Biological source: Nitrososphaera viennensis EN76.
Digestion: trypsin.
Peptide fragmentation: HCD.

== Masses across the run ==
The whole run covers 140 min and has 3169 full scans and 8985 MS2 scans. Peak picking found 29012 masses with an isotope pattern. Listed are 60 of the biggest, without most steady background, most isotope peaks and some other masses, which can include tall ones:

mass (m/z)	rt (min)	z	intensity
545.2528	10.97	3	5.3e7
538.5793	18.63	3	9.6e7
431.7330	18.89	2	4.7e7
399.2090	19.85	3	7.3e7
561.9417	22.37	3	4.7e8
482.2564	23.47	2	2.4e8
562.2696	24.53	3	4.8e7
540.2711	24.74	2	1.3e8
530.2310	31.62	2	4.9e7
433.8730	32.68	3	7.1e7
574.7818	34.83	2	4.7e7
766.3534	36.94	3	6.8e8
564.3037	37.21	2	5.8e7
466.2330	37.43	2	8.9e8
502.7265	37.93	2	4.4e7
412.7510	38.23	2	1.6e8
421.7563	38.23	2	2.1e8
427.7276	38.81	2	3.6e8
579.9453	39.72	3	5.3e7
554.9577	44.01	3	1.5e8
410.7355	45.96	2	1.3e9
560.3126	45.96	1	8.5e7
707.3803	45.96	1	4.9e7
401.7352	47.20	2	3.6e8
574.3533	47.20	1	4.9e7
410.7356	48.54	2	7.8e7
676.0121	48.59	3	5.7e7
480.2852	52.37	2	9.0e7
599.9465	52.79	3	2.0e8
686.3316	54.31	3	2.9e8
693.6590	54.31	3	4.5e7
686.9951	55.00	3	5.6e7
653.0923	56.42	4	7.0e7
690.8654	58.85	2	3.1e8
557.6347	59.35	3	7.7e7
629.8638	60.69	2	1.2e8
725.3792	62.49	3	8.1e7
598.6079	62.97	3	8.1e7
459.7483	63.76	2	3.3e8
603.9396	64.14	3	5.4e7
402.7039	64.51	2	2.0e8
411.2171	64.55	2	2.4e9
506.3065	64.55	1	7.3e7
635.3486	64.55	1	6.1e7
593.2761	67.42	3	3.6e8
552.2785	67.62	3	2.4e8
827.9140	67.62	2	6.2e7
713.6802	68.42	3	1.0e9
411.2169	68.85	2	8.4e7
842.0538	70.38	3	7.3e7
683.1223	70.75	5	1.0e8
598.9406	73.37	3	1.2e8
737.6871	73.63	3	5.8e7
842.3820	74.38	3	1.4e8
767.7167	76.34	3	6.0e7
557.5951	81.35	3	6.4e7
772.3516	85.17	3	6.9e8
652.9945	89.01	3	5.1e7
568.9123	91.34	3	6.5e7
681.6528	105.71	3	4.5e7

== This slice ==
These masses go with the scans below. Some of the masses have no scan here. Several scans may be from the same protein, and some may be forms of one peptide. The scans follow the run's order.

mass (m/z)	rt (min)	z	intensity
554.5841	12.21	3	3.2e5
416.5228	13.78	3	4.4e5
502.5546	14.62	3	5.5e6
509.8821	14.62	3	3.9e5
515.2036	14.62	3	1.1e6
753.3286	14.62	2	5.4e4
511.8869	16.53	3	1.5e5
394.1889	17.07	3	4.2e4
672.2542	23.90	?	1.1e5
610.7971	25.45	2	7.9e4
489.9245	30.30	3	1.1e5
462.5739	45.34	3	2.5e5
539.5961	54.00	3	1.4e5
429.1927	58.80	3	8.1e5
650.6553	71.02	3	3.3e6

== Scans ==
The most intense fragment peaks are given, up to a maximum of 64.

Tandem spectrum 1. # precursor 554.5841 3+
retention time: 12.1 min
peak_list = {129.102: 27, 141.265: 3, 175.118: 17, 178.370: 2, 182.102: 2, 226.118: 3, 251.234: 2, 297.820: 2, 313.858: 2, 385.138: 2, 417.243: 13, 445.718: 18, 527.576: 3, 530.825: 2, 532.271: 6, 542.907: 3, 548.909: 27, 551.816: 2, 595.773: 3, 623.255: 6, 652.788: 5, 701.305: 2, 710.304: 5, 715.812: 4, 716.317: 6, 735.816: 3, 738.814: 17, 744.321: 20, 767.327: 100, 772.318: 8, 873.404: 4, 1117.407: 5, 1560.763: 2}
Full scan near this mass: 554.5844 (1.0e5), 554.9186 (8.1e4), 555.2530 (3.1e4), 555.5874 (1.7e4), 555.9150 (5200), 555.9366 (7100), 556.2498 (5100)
Best candidate: KGGS(+27.99)GGGGGESRDDIER
Estimated probability: 90%
Competing matches: none
From: Putative ammonia monooxygenase-associated protein (amoX, A0A060HKG4)
Ion assignments:
175.118	y1
226.118	b3-NH3
417.243	y3
445.718	y7(2+)
532.271	y4
548.909	p-NH3(3+)
595.773	y11(2+)
623.255	b14(2+)
652.788	y13(2+)
701.305	y14-H2O(2+)
710.304	y14(2+)
738.814	y15(2+)
744.321	b16(2+)
767.327	y16(2+)
772.318	b10
873.404	y7-NH3

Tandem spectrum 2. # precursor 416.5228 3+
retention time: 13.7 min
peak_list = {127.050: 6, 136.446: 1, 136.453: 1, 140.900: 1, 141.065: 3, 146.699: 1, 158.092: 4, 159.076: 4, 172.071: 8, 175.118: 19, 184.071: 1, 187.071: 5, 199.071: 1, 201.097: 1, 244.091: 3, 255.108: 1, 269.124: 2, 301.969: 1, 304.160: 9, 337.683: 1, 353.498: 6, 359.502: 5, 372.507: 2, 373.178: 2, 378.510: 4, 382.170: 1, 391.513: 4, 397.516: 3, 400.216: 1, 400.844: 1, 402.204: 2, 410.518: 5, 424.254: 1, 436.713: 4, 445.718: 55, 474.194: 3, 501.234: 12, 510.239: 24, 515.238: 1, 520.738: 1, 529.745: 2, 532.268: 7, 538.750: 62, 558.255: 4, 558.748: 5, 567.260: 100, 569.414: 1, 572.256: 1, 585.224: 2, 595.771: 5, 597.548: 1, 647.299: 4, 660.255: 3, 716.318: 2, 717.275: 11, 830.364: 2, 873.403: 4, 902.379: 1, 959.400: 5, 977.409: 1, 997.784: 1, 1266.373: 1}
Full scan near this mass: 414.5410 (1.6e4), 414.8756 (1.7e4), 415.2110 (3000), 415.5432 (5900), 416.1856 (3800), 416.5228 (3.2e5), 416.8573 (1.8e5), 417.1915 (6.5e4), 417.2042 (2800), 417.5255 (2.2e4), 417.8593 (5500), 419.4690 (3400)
Relative to scan 1, the neutral mass is about 414.18 Da lighter. Recurring here: that scan's y1, y4, y7(2+) and y11(2+).
Best candidate: GGGGESRDDIER
Estimated probability: 99%
Competing matches: none
From: Putative ammonia monooxygenase-associated protein (amoX, A0A060HKG4)
Ion assignments:
158.092	y1-NH3
159.076	internal-GE-CO
172.071	b3
175.118	y1
187.071	internal-GE
244.091	internal-GGE
304.160	y2
359.502	y9(3+)
378.510	y10(3+)
397.516	y11(3+)
400.216	y3-NH3
402.204	y6(2+)
410.518	p-H2O(3+)
436.713	y7-H2O(2+)
445.718	y7(2+)
474.194	internal-SRDD
501.234	y8-H2O(2+)
510.239	y8(2+)
529.745	y9-H2O(2+)
532.268	y4
538.750	y9(2+)
558.255	y10-H2O(2+)
558.748	y10-NH3(2+)
567.260	y10(2+)
595.771	y11(2+)
647.299	y5
873.403	y7-NH3

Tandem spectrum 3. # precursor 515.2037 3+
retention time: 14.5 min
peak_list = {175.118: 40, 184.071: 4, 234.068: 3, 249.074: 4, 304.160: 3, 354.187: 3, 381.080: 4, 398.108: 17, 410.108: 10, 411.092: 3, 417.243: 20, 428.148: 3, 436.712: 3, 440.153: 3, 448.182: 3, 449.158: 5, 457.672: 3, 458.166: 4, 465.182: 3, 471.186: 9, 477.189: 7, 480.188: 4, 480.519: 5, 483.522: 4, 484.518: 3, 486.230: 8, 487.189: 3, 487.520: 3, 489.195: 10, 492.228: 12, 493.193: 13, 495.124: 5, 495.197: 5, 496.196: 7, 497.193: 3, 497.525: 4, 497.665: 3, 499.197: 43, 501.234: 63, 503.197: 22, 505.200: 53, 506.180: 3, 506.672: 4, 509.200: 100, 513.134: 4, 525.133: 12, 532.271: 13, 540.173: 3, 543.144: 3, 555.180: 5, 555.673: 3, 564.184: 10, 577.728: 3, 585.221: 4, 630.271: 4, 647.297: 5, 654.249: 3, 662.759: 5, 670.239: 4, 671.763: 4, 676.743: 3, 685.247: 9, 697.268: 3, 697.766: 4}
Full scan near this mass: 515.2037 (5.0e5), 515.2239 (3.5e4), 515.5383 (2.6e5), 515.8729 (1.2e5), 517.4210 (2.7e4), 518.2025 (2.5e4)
Best candidate: GGSGGGGGESRDDIER plus a calcium ion in place of two protons (+37.947 Da), site not determined
Estimated probability: 40%
Competing matches: none
From: Putative ammonia monooxygenase-associated protein (amoX, A0A060HKG4), if the peptide is right
Ion assignments:
175.118	y1
184.071	b3-H2O
304.160	y2
417.243	y3
436.712	y7-H2O(2+)
440.153	b11-H2O(2+)
448.182	y13(3+)
449.158	b11(2+)
477.189	y14(3+)
487.189	b8
496.196	y15(3+)
497.665	b12-H2O(2+)
506.672	b12(2+)
509.200	p-H2O(3+)
532.271	y4
555.180	b13-H2O(2+)
555.673	b13-NH3(2+)
564.184	b13(2+)
630.271	y5-NH3
647.297	y5
662.759	y13-H2O(2+)
671.763	y13(2+)
685.247	b15(2+)

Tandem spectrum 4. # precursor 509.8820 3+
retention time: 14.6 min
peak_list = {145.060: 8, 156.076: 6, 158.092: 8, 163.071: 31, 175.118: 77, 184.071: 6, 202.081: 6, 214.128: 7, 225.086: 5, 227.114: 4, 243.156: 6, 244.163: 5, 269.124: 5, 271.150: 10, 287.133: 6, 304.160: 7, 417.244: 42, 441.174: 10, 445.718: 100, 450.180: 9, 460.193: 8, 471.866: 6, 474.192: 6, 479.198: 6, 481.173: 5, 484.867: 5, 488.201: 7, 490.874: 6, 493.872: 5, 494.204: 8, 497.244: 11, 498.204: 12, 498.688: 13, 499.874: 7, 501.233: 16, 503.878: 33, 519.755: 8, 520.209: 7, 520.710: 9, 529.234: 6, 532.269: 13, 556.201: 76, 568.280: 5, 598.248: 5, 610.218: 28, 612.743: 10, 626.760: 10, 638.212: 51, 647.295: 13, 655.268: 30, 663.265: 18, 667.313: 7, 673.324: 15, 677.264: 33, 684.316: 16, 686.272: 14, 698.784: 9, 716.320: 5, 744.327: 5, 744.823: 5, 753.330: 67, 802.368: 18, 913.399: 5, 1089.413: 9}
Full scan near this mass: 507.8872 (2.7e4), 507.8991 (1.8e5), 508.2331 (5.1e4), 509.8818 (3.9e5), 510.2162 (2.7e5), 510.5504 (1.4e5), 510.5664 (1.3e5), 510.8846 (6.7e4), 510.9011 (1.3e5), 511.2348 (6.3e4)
Best candidate: GGSGGGGGESRDDIER, carrying a sodium ion in place of a proton (+21.982 Da) at an undetermined site
Estimated probability: 40%
Competing matches: none
From: Putative ammonia monooxygenase-associated protein (amoX, A0A060HKG4), if the peptide is right
Ion assignments:
145.060	internal-GS
158.092	y1-NH3
175.118	y1
184.071	b3-H2O
202.081	b3
287.133	y2-NH3
304.160	y2
417.244	y3
441.174	b11(2+)
445.718	y7(2+)
471.866	y14(3+)
474.192	internal-SRDD
490.874	y15(3+)
498.688	b12(2+)
503.878	p-H2O(3+)
532.269	y4
556.201	b13(2+)
598.248	y11-NH3(2+)
610.218	a9
612.743	b14(2+)
626.760	y12-NH3(2+)
638.212	b9
647.295	y5
655.268	y13-NH3(2+)
677.264	b15(2+)
698.784	y14-NH3(2+)

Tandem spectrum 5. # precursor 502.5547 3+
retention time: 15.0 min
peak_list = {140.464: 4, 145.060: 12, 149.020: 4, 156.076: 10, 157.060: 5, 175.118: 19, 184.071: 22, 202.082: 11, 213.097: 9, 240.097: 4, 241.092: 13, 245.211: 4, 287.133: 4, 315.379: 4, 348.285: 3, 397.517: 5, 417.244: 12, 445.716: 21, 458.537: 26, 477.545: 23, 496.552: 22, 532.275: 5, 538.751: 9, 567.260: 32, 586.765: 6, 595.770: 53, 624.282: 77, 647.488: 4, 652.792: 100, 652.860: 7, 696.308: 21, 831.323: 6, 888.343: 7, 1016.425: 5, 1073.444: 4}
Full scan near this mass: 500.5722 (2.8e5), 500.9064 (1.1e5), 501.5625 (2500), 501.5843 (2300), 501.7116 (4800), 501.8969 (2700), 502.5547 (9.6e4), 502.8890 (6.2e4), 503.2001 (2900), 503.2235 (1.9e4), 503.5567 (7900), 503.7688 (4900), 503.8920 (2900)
Against scan 2, this peptide measures about 258.10 Da heavier. Shared peaks include scan 2's y1, y4, y7(2+), y9(2+), y10(2+) and y11(2+).
Best candidate: GGSGGGGGESRDDIER
Estimated probability: 99%
Competing matches: none
From: Putative ammonia monooxygenase-associated protein (amoX, A0A060HKG4)
Ion assignments:
145.060	internal-GS
175.118	y1
184.071	b3-H2O
202.082	b3
241.092	b4-H2O
287.133	y2-NH3
417.244	y3
445.716	y7(2+)
496.552	p-H2O(3+)
532.275	y4
538.751	y9(2+)
567.260	y10(2+)
586.765	y11-H2O(2+)
595.770	y11(2+)
624.282	y12(2+)
652.792	y13(2+)
696.308	y14(2+)

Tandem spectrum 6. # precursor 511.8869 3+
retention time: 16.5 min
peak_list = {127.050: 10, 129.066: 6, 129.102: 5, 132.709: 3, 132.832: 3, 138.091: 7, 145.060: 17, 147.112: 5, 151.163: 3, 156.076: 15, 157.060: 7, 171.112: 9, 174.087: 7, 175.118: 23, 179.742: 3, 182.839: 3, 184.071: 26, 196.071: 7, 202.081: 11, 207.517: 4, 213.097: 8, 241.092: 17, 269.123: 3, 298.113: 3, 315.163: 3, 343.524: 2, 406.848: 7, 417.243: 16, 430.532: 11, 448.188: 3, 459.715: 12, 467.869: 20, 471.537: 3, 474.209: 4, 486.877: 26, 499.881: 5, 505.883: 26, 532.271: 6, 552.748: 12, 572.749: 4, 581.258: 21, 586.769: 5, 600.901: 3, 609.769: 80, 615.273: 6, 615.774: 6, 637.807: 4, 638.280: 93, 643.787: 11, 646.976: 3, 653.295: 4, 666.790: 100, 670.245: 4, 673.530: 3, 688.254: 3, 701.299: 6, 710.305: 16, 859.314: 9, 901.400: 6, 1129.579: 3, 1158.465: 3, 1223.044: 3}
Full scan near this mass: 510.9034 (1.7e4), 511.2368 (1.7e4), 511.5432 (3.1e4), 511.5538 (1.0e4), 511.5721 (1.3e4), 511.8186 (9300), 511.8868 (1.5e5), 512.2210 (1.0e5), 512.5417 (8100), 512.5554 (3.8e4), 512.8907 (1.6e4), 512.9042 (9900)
Against scan 5, the neutral mass is about 28.00 Da heavier. The peaks in common include that scan's b3, y1, y3 and y4. Shifted by that mass, divided by the ion's charge: scan 5's y7(2+) to 459.715, y9(2+) to 552.748, y10(2+) to 581.258, y11(2+) to 609.769, y12(2+) to 638.280.
Best candidate: GGSGGGGGES(+27.99)RDDIER
Estimated probability: 85%
Competing matches: none
From: Putative ammonia monooxygenase-associated protein (amoX, A0A060HKG4)
Ion assignments:
127.050	internal-GS-H2O
145.060	internal-GS
174.087	a3
175.118	y1
184.071	b3-H2O
202.081	b3
241.092	b4-H2O
298.113	b5-H2O
417.243	y3
459.715	y7(2+)
505.883	p-H2O(3+)
532.271	y4
552.748	y9(2+)
572.749	y10-NH3(2+)
581.258	y10(2+)
609.769	y11(2+)
638.280	y12(2+)
666.790	y13(2+)
701.299	y14-H2O(2+)
710.305	y14(2+)
901.400	y7-NH3

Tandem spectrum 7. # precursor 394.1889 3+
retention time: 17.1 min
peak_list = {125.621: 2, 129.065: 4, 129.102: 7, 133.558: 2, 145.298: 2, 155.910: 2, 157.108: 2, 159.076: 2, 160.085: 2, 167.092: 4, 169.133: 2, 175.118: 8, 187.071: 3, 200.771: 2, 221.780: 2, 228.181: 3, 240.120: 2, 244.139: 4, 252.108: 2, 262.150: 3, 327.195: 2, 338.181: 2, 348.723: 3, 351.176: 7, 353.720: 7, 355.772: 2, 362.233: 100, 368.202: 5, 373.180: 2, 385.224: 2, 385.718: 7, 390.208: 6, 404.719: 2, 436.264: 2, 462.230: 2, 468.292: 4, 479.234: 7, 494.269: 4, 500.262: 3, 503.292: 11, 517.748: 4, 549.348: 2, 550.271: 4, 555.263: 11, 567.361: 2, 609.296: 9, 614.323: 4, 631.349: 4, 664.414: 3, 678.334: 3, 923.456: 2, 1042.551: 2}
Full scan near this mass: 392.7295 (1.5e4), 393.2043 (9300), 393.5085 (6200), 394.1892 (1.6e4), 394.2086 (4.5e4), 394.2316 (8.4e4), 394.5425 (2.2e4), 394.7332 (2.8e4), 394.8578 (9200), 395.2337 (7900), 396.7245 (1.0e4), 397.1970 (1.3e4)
Best candidate: AGEDAKDGVYR
Estimated probability: 99%
Competing matches: none
From: Blue (type 1) copper domain-containing protein (NVIE_018590, A0A060HHP0)
Ion assignments:
129.065	b2
157.108	y1-H2O
175.118	y1
338.181	y2
404.719	y7(2+)
462.230	y8(2+)
494.269	y4
517.748	y9-H2O(2+)
555.263	y10(2+)
609.296	y5
923.456	y8

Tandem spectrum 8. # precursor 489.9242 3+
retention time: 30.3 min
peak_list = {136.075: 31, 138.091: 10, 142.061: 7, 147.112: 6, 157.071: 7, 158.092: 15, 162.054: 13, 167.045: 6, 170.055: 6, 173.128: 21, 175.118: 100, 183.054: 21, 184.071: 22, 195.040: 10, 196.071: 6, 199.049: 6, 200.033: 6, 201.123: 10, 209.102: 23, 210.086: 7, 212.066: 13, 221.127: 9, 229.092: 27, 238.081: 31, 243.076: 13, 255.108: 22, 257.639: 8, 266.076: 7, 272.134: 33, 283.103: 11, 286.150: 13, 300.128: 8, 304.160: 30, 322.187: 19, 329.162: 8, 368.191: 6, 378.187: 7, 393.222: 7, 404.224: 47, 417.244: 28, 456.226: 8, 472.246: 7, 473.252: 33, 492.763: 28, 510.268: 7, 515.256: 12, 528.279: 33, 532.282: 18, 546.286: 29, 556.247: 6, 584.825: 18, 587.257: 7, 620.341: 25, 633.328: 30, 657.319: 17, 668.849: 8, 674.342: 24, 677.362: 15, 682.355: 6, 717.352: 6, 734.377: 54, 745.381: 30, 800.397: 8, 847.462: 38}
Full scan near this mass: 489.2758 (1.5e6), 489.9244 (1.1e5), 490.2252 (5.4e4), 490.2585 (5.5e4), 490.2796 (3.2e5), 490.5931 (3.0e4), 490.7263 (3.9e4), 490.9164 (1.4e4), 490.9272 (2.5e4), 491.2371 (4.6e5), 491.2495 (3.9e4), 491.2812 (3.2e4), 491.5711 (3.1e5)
Best candidate: NNALAHITTQGATR
Estimated probability: 99%
Competing matches: none
From: Urease accessory protein UreD (ureD, A0A060HGF8)
Ion assignments:
158.092	y1-NH3
175.118	y1
209.102	internal-AH
212.066	b2-NH3
229.092	b2
257.639	y5-H2O(2+)
272.134	a3
283.103	b3-NH3
300.128	b3
322.187	internal-LAH
393.222	internal-ALAH
404.224	y4
492.763	y9(2+)
515.256	y5-NH3
528.279	y10(2+)
532.282	y5
584.825	y11(2+)
620.341	y12(2+)
633.328	y6
668.849	y13-NH3(2+)
677.362	y13(2+)
717.352	y7-NH3
734.377	y7
847.462	y8

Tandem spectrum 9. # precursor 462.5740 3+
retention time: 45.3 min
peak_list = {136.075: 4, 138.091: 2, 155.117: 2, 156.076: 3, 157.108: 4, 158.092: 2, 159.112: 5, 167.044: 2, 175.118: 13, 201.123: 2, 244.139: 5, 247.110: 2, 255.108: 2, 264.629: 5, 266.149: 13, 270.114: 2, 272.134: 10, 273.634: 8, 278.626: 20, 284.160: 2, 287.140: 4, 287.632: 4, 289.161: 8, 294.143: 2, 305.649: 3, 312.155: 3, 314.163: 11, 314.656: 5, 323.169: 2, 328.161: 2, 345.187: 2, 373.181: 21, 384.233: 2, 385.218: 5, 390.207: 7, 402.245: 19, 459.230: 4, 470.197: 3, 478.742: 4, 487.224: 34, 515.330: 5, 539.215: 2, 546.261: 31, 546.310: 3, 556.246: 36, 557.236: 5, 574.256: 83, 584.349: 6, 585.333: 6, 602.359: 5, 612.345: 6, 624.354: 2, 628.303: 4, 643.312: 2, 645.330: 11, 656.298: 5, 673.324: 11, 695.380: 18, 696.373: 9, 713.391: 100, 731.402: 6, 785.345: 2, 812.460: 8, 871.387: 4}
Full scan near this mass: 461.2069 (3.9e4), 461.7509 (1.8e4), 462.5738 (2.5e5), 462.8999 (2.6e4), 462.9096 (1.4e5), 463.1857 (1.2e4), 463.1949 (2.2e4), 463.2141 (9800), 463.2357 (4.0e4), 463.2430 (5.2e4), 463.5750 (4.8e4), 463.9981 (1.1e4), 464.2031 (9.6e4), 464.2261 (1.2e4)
Best candidate: RSENSVE(-18.01)SLLNR
Estimated probability: 85%
Competing matches: none
From: Protein translocase subunit SecY (secY, A0A060HJD1)
Ion assignments:
157.108	y1-H2O
158.092	y1-NH3
175.118	y1
201.123	internal-SL
244.139	b2
272.134	y2-NH3
278.626	b5-H2O(2+)
287.632	b5(2+)
289.161	y2
294.143	internal-E(-18.01)SL-H2O
312.155	internal-E(-18.01)SL
328.161	b6-H2O(2+)
345.187	a3
373.181	b3
384.233	y3-H2O
385.218	y3-NH3
402.245	y3
459.230	a4
470.197	b4-NH3
487.224	b4
515.330	y4
546.261	a5
556.246	b5-H2O
574.256	b5
584.349	y5-H2O
585.333	y5-NH3
602.359	y5
645.330	a6
656.298	b6-NH3
673.324	b6
695.380	y6-H2O
713.391	y6
812.460	y7
871.387	b8

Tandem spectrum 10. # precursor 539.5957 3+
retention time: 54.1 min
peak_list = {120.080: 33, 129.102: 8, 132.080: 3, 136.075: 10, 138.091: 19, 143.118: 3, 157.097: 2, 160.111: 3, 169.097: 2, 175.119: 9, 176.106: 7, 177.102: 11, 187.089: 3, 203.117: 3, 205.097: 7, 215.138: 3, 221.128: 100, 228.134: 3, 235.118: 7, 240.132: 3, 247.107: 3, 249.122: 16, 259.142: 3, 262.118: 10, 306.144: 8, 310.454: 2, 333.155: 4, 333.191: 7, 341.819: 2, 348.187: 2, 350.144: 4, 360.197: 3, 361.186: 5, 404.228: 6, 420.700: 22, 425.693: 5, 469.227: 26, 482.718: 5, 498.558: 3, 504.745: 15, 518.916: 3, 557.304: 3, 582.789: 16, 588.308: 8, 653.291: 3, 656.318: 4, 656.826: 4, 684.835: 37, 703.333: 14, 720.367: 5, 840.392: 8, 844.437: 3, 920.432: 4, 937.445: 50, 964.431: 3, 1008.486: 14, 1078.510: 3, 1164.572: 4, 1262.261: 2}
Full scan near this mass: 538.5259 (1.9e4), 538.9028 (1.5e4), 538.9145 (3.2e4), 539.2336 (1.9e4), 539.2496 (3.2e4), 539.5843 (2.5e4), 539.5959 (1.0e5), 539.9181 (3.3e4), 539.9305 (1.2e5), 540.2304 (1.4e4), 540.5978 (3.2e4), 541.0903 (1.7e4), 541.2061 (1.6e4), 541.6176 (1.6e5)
Best candidate: TFGFGVAPHDVEQGR
Estimated probability: 99%
Competing matches: none
From: Blue (type 1) copper domain-containing protein (NVIE_018590, A0A060HHP0)
Ion assignments:
120.080	imm F
129.102	internal-GV-CO
157.097	internal-GV
169.097	internal-AP
175.119	y1
177.102	internal-FG-CO
205.097	internal-FG
221.128	a2
228.134	internal-GVA
235.118	internal-PH
249.122	b2
262.118	internal-GFG
306.144	b3
350.144	internal-PHD
360.197	y3
361.186	internal-GFGV
420.700	y7(2+)
469.227	y8(2+)
504.745	y9(2+)
582.789	y11(2+)
588.308	y5
656.318	y12(2+)
684.835	y13(2+)
703.333	y6
840.392	y7
937.445	y8
1008.486	y9
1164.572	y11

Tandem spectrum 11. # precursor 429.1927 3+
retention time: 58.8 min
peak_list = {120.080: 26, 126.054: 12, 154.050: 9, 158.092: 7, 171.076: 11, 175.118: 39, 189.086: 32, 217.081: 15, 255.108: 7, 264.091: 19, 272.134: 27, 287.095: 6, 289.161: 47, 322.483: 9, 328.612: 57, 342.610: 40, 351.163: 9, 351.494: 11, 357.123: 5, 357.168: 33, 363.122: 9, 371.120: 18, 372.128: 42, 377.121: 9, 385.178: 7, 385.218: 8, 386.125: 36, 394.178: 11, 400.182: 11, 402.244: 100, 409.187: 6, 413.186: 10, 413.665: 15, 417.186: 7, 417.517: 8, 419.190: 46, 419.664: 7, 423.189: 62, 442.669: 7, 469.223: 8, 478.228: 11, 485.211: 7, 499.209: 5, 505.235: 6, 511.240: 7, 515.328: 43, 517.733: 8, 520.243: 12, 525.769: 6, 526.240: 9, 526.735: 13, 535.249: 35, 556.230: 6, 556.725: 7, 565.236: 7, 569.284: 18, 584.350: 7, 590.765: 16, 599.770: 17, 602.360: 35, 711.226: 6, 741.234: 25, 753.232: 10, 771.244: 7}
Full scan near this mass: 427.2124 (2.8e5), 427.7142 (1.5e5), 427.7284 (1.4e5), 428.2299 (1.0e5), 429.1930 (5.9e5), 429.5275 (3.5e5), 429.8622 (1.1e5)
Against scan 9, the neutral mass is about 100.14 Da lighter. The peaks in common include scan 9's y1, y2, y3, y4 and y5. Shifted by that mass: that scan's b8 to 771.244 (b7 here).
Best candidate: SENSVESLLNR, carrying a calcium ion in place of two protons (+37.947 Da) at an undetermined site
Estimated probability: 90%
Competing matches: none
From: Protein translocase subunit SecY (secY, A0A060HJD1)
Ion assignments:
158.092	y1-NH3
175.118	y1
189.086	a2
217.081	b2
272.134	y2-NH3
289.161	y2
357.168	y9(3+)
385.178	y6(2+)
385.218	y3-NH3
400.182	y10(3+)
402.244	y3
423.189	p-H2O(3+)
469.223	y8-H2O(2+)
478.228	y8(2+)
499.209	b5-H2O
515.328	y4
526.240	y9-H2O(2+)
526.735	y9-NH3(2+)
535.249	y9(2+)
584.350	y5-H2O
590.765	y10-H2O(2+)
599.770	y10(2+)
602.360	y5
753.232	b7-H2O
771.244	b7

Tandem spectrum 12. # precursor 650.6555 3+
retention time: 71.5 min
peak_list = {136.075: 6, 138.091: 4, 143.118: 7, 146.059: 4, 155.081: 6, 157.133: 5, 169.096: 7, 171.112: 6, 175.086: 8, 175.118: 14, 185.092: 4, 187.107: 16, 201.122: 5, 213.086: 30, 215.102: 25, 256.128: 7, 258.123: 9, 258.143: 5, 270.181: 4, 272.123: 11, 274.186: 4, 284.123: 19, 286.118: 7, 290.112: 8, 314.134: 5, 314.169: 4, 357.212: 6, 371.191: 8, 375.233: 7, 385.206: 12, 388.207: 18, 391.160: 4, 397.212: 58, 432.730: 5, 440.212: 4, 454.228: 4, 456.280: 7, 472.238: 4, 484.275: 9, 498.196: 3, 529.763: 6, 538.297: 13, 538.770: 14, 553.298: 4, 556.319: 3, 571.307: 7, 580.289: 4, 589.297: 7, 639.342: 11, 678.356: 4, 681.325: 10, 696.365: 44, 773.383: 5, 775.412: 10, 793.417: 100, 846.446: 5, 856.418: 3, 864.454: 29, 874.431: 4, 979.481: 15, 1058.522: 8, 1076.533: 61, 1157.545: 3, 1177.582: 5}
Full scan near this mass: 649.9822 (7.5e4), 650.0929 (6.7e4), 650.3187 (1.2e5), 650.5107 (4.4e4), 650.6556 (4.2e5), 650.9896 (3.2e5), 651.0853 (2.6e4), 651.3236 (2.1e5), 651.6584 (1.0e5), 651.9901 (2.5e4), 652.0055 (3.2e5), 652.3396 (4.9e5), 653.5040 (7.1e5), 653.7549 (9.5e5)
Best candidate: no confident match

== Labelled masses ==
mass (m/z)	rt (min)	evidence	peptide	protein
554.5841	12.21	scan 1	KGGS(+27.99)GGGGGESRDDIER	amoX
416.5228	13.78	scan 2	GGGGESRDDIER	amoX
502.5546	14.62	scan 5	GGSGGGGGESRDDIER	amoX
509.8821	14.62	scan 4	GGSGGGGGESRDDIER + a sodium ion in place of a proton (+21.982 Da) (site open) (only a guess)	amoX, if the peptide is right
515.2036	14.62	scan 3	GGSGGGGGESRDDIER with a calcium ion in place of two protons (+37.947 Da); the site is not settled (only a guess)	amoX, if the peptide is right
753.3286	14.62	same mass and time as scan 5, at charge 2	GGSGGGGGESRDDIER	amoX
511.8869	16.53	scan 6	GGSGGGGGES(+27.99)RDDIER	amoX
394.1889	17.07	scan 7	AGEDAKDGVYR	Blue (type 1) copper domain-containing protein (A0A060HHP0)
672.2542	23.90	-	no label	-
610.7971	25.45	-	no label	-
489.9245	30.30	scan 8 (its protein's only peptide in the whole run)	NNALAHITTQGATR	ureD (rests on one peptide)
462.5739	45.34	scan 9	RSENSVE(-18.01)SLLNR	secY
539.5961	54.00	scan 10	TFGFGVAPHDVEQGR	Blue (type 1) copper domain-containing protein (A0A060HHP0)
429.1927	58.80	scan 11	SENSVESLLNR with a calcium ion in place of two protons (+37.947 Da) (unlocalised)	secY
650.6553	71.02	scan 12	no label	-

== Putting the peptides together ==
- Scans 1, 2, 5 and 6: 3 peptides of Putative ammonia monooxygenase-associated protein (amoX, A0A060HKG4). These scans cover residues 13-29 of its 102 residues. Scans 3 and 4 may belong here too.
- Scans 7 and 10: 2 peptides of Blue (type 1) copper domain-containing protein (NVIE_018590, A0A060HHP0). These scans cover residues 244-254 and 398-412 of its 563 residues.
- Scans 9 and 11: 2 peptides of Protein translocase subunit SecY (secY, A0A060HJD1). These scans cover residues 401-412 of its 477 residues.